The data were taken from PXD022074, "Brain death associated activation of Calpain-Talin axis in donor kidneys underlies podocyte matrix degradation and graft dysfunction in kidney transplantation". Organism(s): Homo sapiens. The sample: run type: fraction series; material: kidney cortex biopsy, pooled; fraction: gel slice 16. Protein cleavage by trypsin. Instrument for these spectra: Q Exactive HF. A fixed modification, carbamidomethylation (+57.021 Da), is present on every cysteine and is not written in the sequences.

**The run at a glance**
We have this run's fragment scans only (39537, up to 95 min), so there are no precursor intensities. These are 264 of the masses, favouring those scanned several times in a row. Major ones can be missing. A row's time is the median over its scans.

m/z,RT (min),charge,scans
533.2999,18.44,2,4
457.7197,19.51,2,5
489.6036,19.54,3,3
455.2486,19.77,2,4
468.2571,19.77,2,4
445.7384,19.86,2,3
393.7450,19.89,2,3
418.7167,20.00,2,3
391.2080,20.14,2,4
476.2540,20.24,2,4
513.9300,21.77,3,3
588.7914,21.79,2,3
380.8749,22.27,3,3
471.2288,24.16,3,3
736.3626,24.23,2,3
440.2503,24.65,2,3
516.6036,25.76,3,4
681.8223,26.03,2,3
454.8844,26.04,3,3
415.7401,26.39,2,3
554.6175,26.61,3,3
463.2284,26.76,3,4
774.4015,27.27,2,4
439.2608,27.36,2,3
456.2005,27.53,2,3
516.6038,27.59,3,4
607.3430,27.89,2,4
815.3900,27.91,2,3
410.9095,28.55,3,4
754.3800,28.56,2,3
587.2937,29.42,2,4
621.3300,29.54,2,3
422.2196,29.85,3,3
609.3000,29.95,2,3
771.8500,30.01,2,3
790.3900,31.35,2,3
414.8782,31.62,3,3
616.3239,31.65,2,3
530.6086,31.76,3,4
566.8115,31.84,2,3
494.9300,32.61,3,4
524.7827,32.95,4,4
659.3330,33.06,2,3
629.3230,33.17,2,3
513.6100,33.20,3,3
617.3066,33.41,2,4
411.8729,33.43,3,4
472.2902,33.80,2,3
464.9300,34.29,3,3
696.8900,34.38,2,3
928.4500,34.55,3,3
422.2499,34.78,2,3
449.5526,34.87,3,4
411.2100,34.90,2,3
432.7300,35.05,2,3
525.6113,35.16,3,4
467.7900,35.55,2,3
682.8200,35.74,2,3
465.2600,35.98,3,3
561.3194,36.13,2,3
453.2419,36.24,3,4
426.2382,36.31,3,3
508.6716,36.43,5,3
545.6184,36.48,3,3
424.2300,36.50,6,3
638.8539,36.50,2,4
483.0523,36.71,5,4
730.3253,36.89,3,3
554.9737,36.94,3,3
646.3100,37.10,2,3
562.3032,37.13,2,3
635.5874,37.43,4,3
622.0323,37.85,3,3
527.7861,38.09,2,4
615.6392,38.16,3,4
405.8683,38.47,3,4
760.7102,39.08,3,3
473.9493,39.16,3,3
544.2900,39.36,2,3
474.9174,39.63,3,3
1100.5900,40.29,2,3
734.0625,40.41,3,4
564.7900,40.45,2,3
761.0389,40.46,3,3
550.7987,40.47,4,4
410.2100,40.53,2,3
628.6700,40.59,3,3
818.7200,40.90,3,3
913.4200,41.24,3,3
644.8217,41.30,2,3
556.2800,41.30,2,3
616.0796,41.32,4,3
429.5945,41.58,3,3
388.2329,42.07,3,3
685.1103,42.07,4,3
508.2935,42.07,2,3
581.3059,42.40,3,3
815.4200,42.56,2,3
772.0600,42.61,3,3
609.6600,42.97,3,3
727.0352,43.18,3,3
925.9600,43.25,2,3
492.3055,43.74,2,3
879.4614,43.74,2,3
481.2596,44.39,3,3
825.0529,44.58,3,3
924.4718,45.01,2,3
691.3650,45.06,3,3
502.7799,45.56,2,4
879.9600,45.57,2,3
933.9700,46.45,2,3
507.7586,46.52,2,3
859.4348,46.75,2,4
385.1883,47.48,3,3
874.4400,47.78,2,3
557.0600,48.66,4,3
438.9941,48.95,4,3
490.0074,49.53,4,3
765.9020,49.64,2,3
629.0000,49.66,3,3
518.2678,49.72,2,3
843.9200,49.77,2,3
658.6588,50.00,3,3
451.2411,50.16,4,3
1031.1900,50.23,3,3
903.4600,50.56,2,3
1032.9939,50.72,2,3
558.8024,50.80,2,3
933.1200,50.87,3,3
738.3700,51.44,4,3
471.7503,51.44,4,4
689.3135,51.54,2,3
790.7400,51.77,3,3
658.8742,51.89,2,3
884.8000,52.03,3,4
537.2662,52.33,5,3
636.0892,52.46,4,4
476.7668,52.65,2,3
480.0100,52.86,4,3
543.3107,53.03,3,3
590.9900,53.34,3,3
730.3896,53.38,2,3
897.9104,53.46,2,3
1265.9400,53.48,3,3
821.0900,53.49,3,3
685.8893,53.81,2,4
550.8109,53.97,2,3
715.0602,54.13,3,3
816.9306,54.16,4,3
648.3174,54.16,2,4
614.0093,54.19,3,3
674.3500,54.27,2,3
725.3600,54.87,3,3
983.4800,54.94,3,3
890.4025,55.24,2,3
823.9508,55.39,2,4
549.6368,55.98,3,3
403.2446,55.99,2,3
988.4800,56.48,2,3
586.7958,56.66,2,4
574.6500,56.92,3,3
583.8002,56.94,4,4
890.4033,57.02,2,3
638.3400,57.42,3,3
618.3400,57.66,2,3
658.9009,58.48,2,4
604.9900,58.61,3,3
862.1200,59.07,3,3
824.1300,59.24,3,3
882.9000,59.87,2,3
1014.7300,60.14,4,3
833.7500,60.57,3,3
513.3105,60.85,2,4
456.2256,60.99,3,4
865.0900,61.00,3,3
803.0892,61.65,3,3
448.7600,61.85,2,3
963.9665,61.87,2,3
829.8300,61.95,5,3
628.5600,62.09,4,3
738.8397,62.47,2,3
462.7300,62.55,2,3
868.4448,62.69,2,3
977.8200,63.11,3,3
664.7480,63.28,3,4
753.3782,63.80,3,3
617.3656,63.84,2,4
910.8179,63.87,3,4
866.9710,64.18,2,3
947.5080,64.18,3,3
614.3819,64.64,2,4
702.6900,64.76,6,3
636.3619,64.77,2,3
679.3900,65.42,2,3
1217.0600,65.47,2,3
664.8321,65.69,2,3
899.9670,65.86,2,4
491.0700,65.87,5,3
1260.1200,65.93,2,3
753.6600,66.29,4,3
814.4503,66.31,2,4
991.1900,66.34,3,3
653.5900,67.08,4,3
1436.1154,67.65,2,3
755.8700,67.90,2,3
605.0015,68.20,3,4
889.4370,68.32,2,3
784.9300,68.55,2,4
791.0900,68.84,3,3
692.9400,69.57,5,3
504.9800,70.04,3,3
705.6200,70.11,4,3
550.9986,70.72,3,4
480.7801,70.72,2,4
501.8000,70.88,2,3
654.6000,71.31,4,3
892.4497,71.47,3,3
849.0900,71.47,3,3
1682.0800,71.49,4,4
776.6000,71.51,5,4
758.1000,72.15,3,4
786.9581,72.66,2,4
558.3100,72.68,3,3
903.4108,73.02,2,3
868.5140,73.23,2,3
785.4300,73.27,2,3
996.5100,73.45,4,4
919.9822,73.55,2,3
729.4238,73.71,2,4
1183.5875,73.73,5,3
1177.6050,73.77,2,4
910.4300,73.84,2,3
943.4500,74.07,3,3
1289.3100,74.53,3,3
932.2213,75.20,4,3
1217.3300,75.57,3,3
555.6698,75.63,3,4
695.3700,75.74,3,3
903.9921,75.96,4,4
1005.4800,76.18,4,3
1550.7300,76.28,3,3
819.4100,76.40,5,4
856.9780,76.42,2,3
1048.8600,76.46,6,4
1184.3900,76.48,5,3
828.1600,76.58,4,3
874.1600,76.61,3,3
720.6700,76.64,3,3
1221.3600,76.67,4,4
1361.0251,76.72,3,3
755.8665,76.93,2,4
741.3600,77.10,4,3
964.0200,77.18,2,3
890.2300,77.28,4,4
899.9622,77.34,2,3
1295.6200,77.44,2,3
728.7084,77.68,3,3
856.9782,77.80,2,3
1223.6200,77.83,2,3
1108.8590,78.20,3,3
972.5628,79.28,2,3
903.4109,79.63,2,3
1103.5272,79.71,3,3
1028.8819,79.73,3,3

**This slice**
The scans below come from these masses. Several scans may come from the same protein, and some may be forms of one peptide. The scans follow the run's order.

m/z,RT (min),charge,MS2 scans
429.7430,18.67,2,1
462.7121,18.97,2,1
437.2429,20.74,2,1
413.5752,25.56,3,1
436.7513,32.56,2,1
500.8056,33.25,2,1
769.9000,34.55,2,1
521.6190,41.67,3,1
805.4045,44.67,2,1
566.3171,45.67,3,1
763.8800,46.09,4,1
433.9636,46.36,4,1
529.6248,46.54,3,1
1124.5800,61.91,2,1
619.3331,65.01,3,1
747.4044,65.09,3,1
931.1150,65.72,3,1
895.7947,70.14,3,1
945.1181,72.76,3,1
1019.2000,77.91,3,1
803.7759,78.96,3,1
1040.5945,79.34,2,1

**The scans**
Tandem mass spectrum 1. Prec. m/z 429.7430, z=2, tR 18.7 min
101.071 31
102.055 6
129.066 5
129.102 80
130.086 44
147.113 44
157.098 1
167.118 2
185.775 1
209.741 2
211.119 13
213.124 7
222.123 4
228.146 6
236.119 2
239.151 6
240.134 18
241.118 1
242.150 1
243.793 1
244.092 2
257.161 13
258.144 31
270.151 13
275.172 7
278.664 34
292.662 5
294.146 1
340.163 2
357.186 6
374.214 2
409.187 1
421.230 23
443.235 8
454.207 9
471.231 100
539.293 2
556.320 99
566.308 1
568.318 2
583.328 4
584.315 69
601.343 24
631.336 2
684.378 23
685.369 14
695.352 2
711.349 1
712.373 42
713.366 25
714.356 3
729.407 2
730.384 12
Assigned peaks: 147.113 is y1, 275.172 is y2, 631.336 is y5, 228.146 is b2, 357.186 is b3, 471.231 is b4, 236.119 is b4^2+, 584.315 is b5, 292.662 is b5^2+, 712.373 is b6, 129.102 is y1-18, 130.086 is y1-17, 257.161 is y2-18, 258.144 is y2-17, 211.119 is b2-17, 340.163 is b3-17, 454.207 is b4-17, 566.308 is b5-18, 695.352 is b6-17, 443.235 is a4, 556.320 is a5, 684.378 is a6, 421.230 is parent-17^2+, 242.150 is int(IQ), 244.092 is int(EN), 101.071 is imm(Q), 102.055 is imm(E)
Ranking:
1) ARENIQK: very high, 99%

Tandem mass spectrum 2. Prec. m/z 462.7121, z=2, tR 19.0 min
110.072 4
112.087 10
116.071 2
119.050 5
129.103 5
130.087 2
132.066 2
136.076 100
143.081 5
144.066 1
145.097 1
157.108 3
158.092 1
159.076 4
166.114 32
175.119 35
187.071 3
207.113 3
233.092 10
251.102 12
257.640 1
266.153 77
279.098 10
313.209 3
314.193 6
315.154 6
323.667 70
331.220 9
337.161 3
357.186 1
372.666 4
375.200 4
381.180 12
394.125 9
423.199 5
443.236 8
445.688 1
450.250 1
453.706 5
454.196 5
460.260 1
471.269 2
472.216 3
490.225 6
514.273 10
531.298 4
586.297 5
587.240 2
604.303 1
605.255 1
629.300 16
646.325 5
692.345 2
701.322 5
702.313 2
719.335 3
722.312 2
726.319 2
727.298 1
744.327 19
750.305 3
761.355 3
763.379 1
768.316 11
Assigned peaks: 175.119 is y1, 331.220 is y2, 460.260 is y3, 531.298 is y4, 266.153 is y4^2+, 646.325 is y5, 323.667 is y5^2+, 761.355 is y6, 381.180 is y6^2+, 279.098 is b2, 394.125 is b3, 750.305 is b6, 157.108 is y1-18, 158.092 is y1-17, 313.209 is y2-18, 314.193 is y2-17, 443.236 is y3-17, 514.273 is y4-17, 257.640 is y4-17^2+, 629.300 is y5-17, 315.154 is y5-17^2+, 744.327 is y6-17, 372.666 is y6-17^2+, 251.102 is a2, 722.312 is a6, 453.706 is parent-18^2+, 454.196 is parent-17^2+, 159.076 is int(DA-28), 187.071 is int(DA), 357.186 is int(AER), 472.216 is int(DAER), 112.087 is imm(R-17), 136.076 is imm(Y)
Ranking:
1) YDDAERR: very high, 99%

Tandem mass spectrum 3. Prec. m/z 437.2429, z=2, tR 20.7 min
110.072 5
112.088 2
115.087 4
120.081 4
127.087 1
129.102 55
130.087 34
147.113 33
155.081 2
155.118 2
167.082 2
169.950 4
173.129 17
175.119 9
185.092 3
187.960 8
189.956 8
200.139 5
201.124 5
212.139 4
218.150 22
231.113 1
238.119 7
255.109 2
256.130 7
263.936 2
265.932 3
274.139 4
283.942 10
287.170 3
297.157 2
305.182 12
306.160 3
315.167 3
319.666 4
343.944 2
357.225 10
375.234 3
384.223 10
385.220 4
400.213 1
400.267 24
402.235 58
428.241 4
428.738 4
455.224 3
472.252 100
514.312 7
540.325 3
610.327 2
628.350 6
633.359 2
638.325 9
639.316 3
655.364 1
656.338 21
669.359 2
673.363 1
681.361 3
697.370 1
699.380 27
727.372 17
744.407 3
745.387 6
Assigned peaks: 147.113 is y1, 218.150 is y2, 305.182 is y3, 402.235 is y4, 673.363 is y6, 201.124 is b2, 357.225 is b3, 472.252 is b4, 656.338 is b6, 727.372 is b7, 129.102 is y1-18, 130.087 is y1-17, 200.139 is y2-18, 287.170 is y3-18, 384.223 is y4-18, 455.224 is b4-17, 638.325 is b6-18, 639.316 is b6-17, 319.666 is b6-18^2+, 173.129 is a2, 699.380 is a7, 428.241 is parent-18^2+, 167.082 is int(PS-18), 185.092 is int(PS), 238.119 is int(PSA-18), 256.130 is int(PSA), 385.220 is int(LRD), 112.088 is imm(R-17)
Ranking:
1) SLRDPSAK: very high, 99%

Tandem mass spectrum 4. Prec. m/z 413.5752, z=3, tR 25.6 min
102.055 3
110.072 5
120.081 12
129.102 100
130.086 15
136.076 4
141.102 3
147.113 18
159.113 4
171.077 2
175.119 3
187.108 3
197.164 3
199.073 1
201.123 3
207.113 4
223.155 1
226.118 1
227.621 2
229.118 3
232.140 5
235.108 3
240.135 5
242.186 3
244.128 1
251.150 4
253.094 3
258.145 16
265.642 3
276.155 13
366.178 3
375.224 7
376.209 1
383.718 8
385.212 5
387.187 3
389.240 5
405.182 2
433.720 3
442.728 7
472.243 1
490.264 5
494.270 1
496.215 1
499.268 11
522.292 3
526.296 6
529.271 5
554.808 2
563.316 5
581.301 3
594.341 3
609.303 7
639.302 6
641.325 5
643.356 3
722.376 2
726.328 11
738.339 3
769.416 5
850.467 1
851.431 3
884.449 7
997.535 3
Assigned peaks: 147.113 is y1, 276.155 is y2, 389.240 is y3, 526.296 is y4, 641.325 is y5, 769.416 is y6, 385.212 is y6^2+, 884.449 is y7, 442.728 is y7^2+, 997.535 is y8, 499.268 is y8^2+, 563.316 is y9^2+, 242.186 is b2, 129.102 is y1-18, 130.086 is y1-17, 258.145 is y2-18, 376.209 is y6-18^2+, 433.720 is y7-18^2+, 490.264 is y8-18^2+, 554.808 is y9-17^2+, 366.178 is int(DHL), 472.243 is int(LDKD), 494.270 is int(KDHL), 496.215 is int(DKDH), 102.055 is imm(E), 110.072 is imm(H)
Ranking:
1) LKLDKDHLEK: very high, 99%

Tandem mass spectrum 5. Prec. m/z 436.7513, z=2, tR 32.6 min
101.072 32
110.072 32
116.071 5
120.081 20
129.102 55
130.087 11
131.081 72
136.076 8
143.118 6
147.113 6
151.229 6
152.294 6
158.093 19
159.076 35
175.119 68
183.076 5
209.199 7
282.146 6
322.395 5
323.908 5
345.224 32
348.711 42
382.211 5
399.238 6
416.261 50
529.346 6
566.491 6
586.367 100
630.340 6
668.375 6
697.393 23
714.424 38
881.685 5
Assigned peaks: 175.119 is y1, 345.224 is y3, 416.261 is y4, 529.346 is y5, 586.367 is y6, 714.424 is y7, 159.076 is b2, 158.093 is y1-17, 399.238 is y4-17, 697.393 is y7-17, 131.081 is a2, 101.072 is imm(Q)
Ranking:
1) SAQGLAGLR: very high, 99%

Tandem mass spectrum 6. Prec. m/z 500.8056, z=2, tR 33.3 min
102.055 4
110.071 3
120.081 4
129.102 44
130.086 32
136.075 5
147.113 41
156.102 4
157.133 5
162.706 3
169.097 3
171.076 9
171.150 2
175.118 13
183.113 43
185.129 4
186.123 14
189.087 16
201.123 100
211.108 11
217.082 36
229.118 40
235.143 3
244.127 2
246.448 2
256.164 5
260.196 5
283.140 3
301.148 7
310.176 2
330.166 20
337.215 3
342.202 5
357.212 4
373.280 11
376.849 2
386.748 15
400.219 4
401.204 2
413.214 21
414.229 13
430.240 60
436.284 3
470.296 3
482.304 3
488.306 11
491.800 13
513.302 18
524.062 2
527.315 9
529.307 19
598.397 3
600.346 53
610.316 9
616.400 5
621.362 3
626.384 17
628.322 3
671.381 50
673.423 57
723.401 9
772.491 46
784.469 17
Assigned peaks: 147.113 is y1, 260.196 is y2, 373.280 is y3, 488.306 is y4, 616.400 is y5, 673.423 is y6, 337.215 is y6^2+, 772.491 is y7, 386.748 is y7^2+, 436.284 is y8^2+, 229.118 is b2, 513.302 is b5, 129.102 is y1-18, 130.086 is y1-17, 470.296 is y4-18, 598.397 is y5-18, 211.108 is b2-18, 310.176 is b3-18, 610.316 is b6-18, 723.401 is b7-18, 102.055 is a1, 201.123 is a2, 491.800 is parent-18^2+, 186.123 is int(GK), 244.127 is int(KD), 256.164 is int(VVG), 301.148 is int(GKD), 342.202 is int(DLL), 357.212 is int(KDL), 400.219 is int(VGKD)
Ranking:
1) EVVGKDLLK: very high, 99%
Probable co-eluting peptide: TDLAAVPASR (2+), giving 175.118 is y1, 217.082 is b2, 330.166 is b3, 401.204 is b4, 430.240 is y4, 529.307 is y5, 600.346 is y6, 671.381 is y7, 784.469 is y8

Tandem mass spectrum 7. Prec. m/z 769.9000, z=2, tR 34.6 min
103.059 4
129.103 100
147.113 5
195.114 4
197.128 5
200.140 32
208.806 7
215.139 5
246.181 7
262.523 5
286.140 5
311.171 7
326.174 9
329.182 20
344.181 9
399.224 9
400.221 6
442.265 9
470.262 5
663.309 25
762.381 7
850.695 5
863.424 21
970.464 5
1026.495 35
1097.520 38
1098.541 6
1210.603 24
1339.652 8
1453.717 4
Assigned peaks: 147.113 is y1, 246.181 is y2, 663.309 is y5, 762.381 is y6, 863.424 is y7, 1026.495 is y8, 1097.520 is y9, 1210.603 is y10, 1339.652 is y11, 200.140 is b2, 329.182 is b3, 442.265 is b4, 129.103 is y1-18, 311.171 is b3-18
Ranking:
1) AKELAYTVCQEVK: very high, 99%

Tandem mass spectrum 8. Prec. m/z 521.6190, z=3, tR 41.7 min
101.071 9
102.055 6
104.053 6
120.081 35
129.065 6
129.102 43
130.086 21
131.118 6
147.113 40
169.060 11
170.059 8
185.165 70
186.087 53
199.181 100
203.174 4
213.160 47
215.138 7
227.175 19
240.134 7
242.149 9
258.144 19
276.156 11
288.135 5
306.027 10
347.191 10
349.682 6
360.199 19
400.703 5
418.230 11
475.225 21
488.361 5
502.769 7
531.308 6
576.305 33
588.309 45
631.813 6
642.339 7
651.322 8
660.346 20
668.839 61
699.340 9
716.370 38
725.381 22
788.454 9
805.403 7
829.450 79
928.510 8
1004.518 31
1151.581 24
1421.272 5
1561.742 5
Assigned peaks: 147.113 is y1, 276.156 is y2, 347.191 is y3, 418.230 is y4, 531.308 is y5, 660.346 is y6, 788.454 is y7, 1004.518 is y9, 502.769 is y9^2+, 1151.581 is y10, 576.305 is y10^2+, 668.839 is y12^2+, 725.381 is y13^2+, 227.175 is b2, 129.102 is y1-18, 130.086 is y1-17, 258.144 is y2-18, 642.339 is y6-18, 631.813 is y11-17^2+, 716.370 is y13-18^2+, 199.181 is a2, 186.087 is int(GQ), 101.071 is imm(Q), 102.055 is imm(E), 120.081 is imm(F)
Ranking:
1) LLGQFSEKELAAEK: very high, 99%
Probable co-eluting peptide: IVLQIDNAR (2+), giving 213.160 is b2, 360.199 is y3, 475.225 is y4, 588.309 is y5, 829.450 is y7

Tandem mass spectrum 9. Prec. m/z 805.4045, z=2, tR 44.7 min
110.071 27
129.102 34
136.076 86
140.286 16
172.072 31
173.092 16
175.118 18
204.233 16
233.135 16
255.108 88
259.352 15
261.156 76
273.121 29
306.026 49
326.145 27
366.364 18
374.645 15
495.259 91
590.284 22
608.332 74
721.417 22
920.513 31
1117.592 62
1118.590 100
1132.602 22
Assigned peaks: 261.156 is y2, 495.259 is y4, 608.332 is y5, 721.417 is y6, 920.513 is y8, 172.072 is b2, 273.121 is b3, 129.102 is y1-18, 255.108 is b3-18, 326.145 is b4-18, 173.092 is int(TA)
Ranking:
1) GNTAAQM[Oxidation]AQILSFNK: very high, 99%

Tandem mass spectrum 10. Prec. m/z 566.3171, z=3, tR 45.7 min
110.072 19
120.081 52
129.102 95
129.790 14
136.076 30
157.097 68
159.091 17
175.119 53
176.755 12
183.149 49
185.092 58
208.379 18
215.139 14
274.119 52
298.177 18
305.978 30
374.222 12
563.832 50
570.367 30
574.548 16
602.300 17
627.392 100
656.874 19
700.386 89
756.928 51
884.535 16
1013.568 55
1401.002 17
Assigned peaks: 175.119 is y1, 570.367 is y5, 627.392 is y6, 884.535 is y8, 1013.568 is y9, 563.832 is y10^2+, 656.874 is y11^2+, 700.386 is y12^2+, 756.928 is y13^2+, 185.092 is b2, 298.177 is b3, 157.097 is a2, 274.119 is int(SW), 159.091 is imm(W)
Ranking:
1) SPLSWIEEKGPGLKR: very high, 99%

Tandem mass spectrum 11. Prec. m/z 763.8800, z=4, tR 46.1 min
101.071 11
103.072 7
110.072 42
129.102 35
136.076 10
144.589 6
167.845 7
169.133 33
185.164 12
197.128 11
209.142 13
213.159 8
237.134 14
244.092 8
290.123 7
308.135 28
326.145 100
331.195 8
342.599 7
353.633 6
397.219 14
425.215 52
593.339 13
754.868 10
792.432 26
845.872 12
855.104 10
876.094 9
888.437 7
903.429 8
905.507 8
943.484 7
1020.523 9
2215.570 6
Assigned peaks: 593.339 is y5, 792.432 is y7, 905.507 is y8, 1020.523 is y9, 876.094 is y23^3+, 326.145 is b3, 425.215 is b4, 845.872 is b15^2+, 129.102 is y1-18, 308.135 is b3-18, 397.219 is a4, 169.133 is int(VP-28), 185.164 is int(LV-28), 197.128 is int(VP), 213.159 is int(LV), 237.134 is int(HV), 244.092 is int(DQ), 101.071 is imm(Q), 110.072 is imm(H)
Ranking:
1) STHVPVGEDQVQHM[Oxidation]ELVQDLAQGFNKK selected as M+2: low, 50%

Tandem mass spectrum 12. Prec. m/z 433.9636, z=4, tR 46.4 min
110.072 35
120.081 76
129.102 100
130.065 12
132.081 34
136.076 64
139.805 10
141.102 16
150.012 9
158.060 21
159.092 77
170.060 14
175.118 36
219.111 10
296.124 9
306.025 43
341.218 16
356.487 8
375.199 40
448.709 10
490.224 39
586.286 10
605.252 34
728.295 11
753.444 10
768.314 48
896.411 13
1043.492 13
Assigned peaks: 175.118 is y1, 375.199 is y3, 490.224 is y4, 605.252 is y5, 768.314 is y6, 896.411 is y7, 448.709 is y7^2+, 586.286 is y9^2+, 120.081 is imm(F), 136.076 is imm(Y), 159.092 is imm(W)
Ranking:
1) IWFDKFKYDDAER: very high, 99%

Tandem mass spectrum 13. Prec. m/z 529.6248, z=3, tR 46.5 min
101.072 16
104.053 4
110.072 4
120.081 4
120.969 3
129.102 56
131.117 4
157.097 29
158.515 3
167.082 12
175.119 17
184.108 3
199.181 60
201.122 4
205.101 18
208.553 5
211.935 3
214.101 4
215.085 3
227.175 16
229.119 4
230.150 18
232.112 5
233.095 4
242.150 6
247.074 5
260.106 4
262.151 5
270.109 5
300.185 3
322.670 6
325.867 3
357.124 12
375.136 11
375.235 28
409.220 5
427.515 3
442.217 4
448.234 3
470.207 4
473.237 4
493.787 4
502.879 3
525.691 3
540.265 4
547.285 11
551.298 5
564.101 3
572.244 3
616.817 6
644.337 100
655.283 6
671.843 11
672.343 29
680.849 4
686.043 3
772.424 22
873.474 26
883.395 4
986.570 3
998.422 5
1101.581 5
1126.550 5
Assigned peaks: 175.119 is y1, 262.151 is y2, 375.235 is y3, 547.285 is y5, 644.337 is y6, 322.670 is y6^2+, 772.424 is y7, 873.474 is y8, 986.570 is y9, 493.787 is y9^2+, 1101.581 is y10, 551.298 is y10^2+, 616.817 is y11^2+, 680.849 is y12^2+, 227.175 is b2, 473.237 is y4-17, 671.843 is y12-18^2+, 672.343 is y12-17^2+, 199.181 is a2, 201.122 is int(IS), 229.119 is int(DL), 230.150 is int(TK), 232.112 is int(QM-28), 242.150 is int(LQ), 247.074 is int(MD), 260.106 is int(QM), 270.109 is int(PGD), 375.136 is int(QMD), 101.072 is imm(Q), 104.053 is imm(M)
Ranking:
1) LLQMDLTKPGDISR: very high, 99%

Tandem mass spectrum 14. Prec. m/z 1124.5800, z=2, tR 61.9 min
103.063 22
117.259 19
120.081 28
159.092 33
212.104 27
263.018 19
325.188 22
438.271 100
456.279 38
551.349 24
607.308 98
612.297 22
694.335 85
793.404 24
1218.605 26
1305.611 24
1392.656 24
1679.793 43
Assigned peaks: 607.308 is y5, 694.335 is y6, 793.404 is y7, 1218.605 is y11, 1305.611 is y12, 1392.656 is y13, 1679.793 is y15, 456.279 is b4, 438.271 is b4-18, 551.349 is b5-18, 612.297 is int(PNDVVS), 120.081 is imm(F), 159.092 is imm(W)
Ranking:
1) LIQTIWTSSPNDVVSPSEFK: high, 90%

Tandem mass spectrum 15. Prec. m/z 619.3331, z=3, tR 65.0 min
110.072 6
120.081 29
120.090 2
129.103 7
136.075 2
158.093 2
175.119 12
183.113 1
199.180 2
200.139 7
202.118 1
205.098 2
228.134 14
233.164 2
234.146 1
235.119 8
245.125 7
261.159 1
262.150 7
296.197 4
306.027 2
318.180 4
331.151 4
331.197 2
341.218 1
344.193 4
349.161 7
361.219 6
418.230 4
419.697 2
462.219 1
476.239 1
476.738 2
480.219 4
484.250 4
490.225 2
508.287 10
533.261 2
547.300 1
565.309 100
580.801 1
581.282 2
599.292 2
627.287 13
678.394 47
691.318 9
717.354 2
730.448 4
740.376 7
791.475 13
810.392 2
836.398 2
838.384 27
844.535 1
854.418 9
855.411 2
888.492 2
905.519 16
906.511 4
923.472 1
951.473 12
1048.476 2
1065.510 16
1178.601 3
Assigned peaks: 175.119 is y1, 262.150 is y2, 361.219 is y3, 508.287 is y4, 565.309 is y5, 678.394 is y6, 791.475 is y7, 905.519 is y8, 349.161 is b3, 691.318 is b7, 838.384 is b8, 419.697 is b8^2+, 951.473 is b9, 476.239 is b9^2+, 1065.510 is b10, 533.261 is b10^2+, 1178.601 is b11, 158.093 is y1-17, 245.125 is y2-17, 344.193 is y3-17, 547.300 is y5-18, 888.492 is y8-17, 331.151 is b3-18, 1048.476 is b10-17, 580.801 is b11-18^2+, 581.282 is b11-17^2+, 810.392 is a8, 923.472 is a9, 200.139 is int(LN-28), 205.098 is int(GF), 228.134 is int(LN), 233.164 is int(FL-28), 235.119 is int(PH), 261.159 is int(FL), 318.180 is int(IGF), 341.218 is int(LNL), 110.072 is imm(H), 120.081 is imm(F)
Ranking:
1) NPHPSSAFLNLIGFVSR: very high, 99%

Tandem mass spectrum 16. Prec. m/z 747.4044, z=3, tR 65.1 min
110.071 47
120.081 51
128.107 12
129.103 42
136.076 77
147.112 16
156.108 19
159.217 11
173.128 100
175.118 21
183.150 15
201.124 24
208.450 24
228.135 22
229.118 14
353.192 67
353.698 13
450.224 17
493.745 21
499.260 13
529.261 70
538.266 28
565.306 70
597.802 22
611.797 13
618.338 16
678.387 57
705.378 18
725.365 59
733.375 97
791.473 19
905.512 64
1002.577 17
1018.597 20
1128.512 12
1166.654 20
Against scan 15, this peptide measures about 384.21 Da heavier. Shared peaks include scan 15's y1, y5, y6, y7 and y8. Moved by the same mass, divided by the ion's charge: that scan's b3 to 733.375 (b6 here), b8^2+ to 611.797 (b11^2+ here), b10^2+ to 725.365 (b13^2+ here).
Assigned peaks: 175.118 is y1, 565.306 is y5, 678.387 is y6, 791.473 is y7, 905.512 is y8, 1018.597 is y9, 229.118 is b2, 499.260 is b4, 733.375 is b6, 538.266 is b10^2+, 611.797 is b11^2+, 725.365 is b13^2+, 450.224 is b8-18^2+, 493.745 is b9-18^2+, 529.261 is b10-18^2+, 201.124 is a2, 705.378 is a6, 228.135 is int(LN), 110.071 is imm(H), 120.081 is imm(F)
Ranking:
1) DLRNPHPSSAFLNLIGFVSR: very high, 99%

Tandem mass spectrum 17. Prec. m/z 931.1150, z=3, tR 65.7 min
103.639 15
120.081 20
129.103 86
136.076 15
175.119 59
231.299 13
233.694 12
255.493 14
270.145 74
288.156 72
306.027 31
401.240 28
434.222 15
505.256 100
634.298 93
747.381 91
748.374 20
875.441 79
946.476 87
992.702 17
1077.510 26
Assigned peaks: 175.119 is y1, 434.222 is y3, 505.256 is y4, 634.298 is y5, 747.381 is y6, 875.441 is y7, 946.476 is y8, 1077.510 is y9, 288.156 is b3, 401.240 is b4, 270.145 is b3-18
Ranking:
1) SSILLDVKPWDDETDMAQLEACVR: high, 90%

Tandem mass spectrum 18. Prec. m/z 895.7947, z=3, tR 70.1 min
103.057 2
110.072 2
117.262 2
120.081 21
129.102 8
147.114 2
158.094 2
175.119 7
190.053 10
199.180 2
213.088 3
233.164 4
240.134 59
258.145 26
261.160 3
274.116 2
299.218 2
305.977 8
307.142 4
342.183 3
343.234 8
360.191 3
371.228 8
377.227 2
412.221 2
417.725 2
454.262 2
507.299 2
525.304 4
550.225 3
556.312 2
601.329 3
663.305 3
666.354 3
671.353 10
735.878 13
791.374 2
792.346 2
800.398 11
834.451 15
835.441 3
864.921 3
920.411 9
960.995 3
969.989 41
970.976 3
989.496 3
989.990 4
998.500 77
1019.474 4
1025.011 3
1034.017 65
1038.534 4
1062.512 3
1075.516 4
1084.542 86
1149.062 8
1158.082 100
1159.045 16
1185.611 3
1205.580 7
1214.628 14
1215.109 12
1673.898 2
Assigned peaks: 175.119 is y1, 666.354 is y6, 834.451 is y8, 417.725 is y8^2+, 1038.534 is y10, 1185.611 is y11, 671.353 is y12^2+, 735.878 is y13^2+, 800.398 is y14^2+, 864.921 is y15^2+, 969.989 is y17^2+, 998.500 is y18^2+, 1034.017 is y19^2+, 1084.542 is y20^2+, 1158.082 is y21^2+, 1214.628 is y22^2+, 258.145 is b3, 371.228 is b4, 158.094 is y1-17, 360.191 is y7-18^2+, 989.496 is y18-18^2+, 989.990 is y18-17^2+, 1025.011 is y19-18^2+, 1149.062 is y21-18^2+, 240.134 is b3-18, 601.329 is b6-18, 343.234 is a4, 233.164 is int(LF-28), 261.160 is int(LF), 120.081 is imm(F)
Ranking:
1) GSLLFTAGPLEEERFGFPAFSGISR: very high, 99%

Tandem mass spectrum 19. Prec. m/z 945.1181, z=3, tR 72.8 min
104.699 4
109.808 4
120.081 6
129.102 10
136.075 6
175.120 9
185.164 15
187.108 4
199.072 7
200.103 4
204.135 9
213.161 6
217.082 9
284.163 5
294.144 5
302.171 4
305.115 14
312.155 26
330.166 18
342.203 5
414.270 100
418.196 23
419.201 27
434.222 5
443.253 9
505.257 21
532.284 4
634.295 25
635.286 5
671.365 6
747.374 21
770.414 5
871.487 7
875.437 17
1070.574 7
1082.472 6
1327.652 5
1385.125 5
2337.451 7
Assigned peaks: 175.120 is y1, 434.222 is y3, 505.257 is y4, 634.295 is y5, 747.374 is y6, 875.437 is y7, 217.082 is b2, 330.166 is b3, 443.253 is b4, 671.365 is b6, 199.072 is b2-18, 312.155 is b3-18, 302.171 is a3, 342.203 is int(LLD)
Ranking:
1) [Acetyl]-SSILLDVKPWDDETDMAQLEACVR: low, 40%

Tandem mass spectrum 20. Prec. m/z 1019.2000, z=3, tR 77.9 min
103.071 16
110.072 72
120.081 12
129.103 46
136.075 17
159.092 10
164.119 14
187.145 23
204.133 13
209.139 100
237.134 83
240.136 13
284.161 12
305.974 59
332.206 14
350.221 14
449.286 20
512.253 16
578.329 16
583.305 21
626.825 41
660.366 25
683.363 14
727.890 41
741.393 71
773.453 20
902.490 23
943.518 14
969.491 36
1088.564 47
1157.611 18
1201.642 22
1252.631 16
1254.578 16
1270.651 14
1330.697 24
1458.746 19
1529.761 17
Assigned peaks: 204.133 is y2, 660.366 is y6, 773.453 is y7, 902.490 is y8, 1088.564 is y9, 1201.642 is y10, 1330.697 is y11, 1458.746 is y12, 1157.611 is y21^2+, 237.134 is b2, 350.221 is b3, 449.286 is b4, 578.329 is b5, 741.393 is b6, 969.491 is b8, 1270.651 is b11, 727.890 is b13^2+, 129.103 is y1-18, 332.206 is b3-18, 583.305 is b10-18^2+, 1252.631 is b11-18, 626.825 is b11-18^2+, 683.363 is b12-18^2+, 209.139 is a2, 110.072 is imm(H), 136.075 is imm(Y), 159.092 is imm(W)
Ranking:
1) HVLVEYPMTLSLAAAQELWELAEQKGK selected as M+1: very high, 98%

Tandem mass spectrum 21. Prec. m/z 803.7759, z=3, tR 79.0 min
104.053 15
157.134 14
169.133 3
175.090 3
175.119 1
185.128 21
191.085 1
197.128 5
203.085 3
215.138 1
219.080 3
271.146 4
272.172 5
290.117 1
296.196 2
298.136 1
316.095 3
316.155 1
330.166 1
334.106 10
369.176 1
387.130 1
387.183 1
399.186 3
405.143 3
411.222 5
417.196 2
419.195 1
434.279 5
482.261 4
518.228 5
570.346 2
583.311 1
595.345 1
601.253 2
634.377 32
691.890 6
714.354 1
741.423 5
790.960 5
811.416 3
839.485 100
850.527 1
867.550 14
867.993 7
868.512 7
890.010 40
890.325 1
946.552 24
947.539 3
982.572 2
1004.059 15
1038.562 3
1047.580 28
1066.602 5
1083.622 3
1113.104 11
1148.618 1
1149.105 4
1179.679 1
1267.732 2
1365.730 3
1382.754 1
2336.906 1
Assigned peaks: 175.119 is y1, 272.172 is y2, 570.346 is y5, 867.550 is y8, 434.279 is y8^2+, 982.572 is y9, 1083.622 is y10, 1267.732 is y12, 634.377 is y12^2+, 691.890 is y13^2+, 741.423 is y14^2+, 790.960 is y15^2+, 839.485 is y16^2+, 890.010 is y17^2+, 946.552 is y18^2+, 1004.059 is y19^2+, 1047.580 is y20^2+, 1113.104 is y21^2+, 1148.618 is y22^2+, 185.128 is b2, 518.228 is b5, 850.527 is y8-17, 1066.602 is y10-17, 1179.679 is y11-17, 714.354 is b7-18, 157.134 is a2, 169.133 is int(PV-28), 175.090 is int(AM-28), 191.085 is int(MS-28), 197.128 is int(PV), 203.085 is int(AM), 215.138 is int(LT), 219.080 is int(MS), 290.117 is int(AMS), 296.196 is int(PVV), 316.095 is int(MSD-18), 330.166 is int(DLT), 334.106 is int(MSD), 405.143 is int(AMSD), 411.222 is int(PVVD), 417.196 is int(SDLT), 482.261 is int(PVVDA), 595.345 is int(PVVDAI), 104.053 is imm(M)
Ranking:
1) LAMSDLTPVVDAITDALLAARPR: very high, 99%

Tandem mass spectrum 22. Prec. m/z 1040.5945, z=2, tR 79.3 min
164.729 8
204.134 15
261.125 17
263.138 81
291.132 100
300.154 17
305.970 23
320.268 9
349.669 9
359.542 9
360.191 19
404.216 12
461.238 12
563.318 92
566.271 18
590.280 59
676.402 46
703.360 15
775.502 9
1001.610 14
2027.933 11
Assigned peaks: 204.134 is y2, 563.318 is y5, 676.402 is y6, 291.132 is b2, 404.216 is b3, 461.238 is b4, 590.280 is b5, 703.360 is b6, 263.138 is a2, 261.125 is int(PY), 300.154 is int(IGE), 360.191 is int(PYV)
Ranking:
1) [Delta:H(2)C(2)]-TYIGEIFTQILVLPYVGK: low, 40%

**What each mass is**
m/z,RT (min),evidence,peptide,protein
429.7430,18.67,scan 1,ARENIQK,EEF1D
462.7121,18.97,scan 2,YDDAERR,EEF1D
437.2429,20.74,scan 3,SLRDPSAK,WARS2
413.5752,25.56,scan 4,LKLDKDHLEK,WARS2
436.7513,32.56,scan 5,SAQGLAGLR,USP2
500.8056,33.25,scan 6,EVVGKDLLK,BLVRA
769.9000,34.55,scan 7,AKELAYTVCQEVK,WARS2
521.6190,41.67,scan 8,LLGQFSEKELAAEK,BLVRA
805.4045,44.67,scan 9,GNTAAQM[Oxidation]AQILSFNK,SERPINB6
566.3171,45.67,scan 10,SPLSWIEEKGPGLKR,BLVRA
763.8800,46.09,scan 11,STHVPVGEDQVQHM[Oxidation]ELVQDLAQGFNKK selected as M+2 (uncertain),"WARS2, if the peptide is right"
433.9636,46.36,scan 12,IWFDKFKYDDAER,EEF1D
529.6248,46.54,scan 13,LLQMDLTKPGDISR,HSD11B2
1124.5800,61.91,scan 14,LIQTIWTSSPNDVVSPSEFK,USP2
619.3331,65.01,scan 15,NPHPSSAFLNLIGFVSR,BLVRA
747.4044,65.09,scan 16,DLRNPHPSSAFLNLIGFVSR,BLVRA
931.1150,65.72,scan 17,SSILLDVKPWDDETDMAQLEACVR,EEF1D
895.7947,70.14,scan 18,GSLLFTAGPLEEERFGFPAFSGISR,BLVRA
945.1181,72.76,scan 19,[Acetyl]-SSILLDVKPWDDETDMAQLEACVR (only a guess),"EEF1D, if the peptide is right"
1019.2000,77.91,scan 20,HVLVEYPMTLSLAAAQELWELAEQKGK selected as M+1,BLVRA
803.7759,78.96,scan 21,LAMSDLTPVVDAITDALLAARPR,HSD11B2
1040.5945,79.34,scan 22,[Delta:H(2)C(2)]-TYIGEIFTQILVLPYVGK (only a guess),"SERPINB6, if the peptide is right"

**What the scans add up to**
- Scans 1, 2, 12 and 17: 4 peptides of Elongation factor 1-delta (EEF1D, P29692). These scans cover residues 11-24, 53-59 and 196-219 of its 281 residues. Scan 19 may belong here too.
- Scans 3, 4 and 7: 3 peptides of Tryptophan--tRNA ligase, mitochondrial (WARS2, Q9UGM6). These scans cover residues 219-226, 324-333 and 342-354 of its 360 residues. Scan 11 may belong here too.
- Scans 5 and 14: 2 peptides of Ubiquitin carboxyl-terminal hydrolase 2 (USP2, O75604). These scans cover residues 262-270 and 321-340 of its 605 residues.
- Scans 6, 8, 10, 15, 16, 18 and 20: 7 peptides of Biliverdin reductase A (BLVRA, P53004). These scans cover residues 26-45, 93-119, 139-172, 211-225 and 262-275 of its 296 residues.
- Scans 13 and 21: 2 peptides of 11-beta-hydroxysteroid dehydrogenase type 2 (HSD11B2, P80365). These scans cover residues 134-147 and 313-335 of its 405 residues.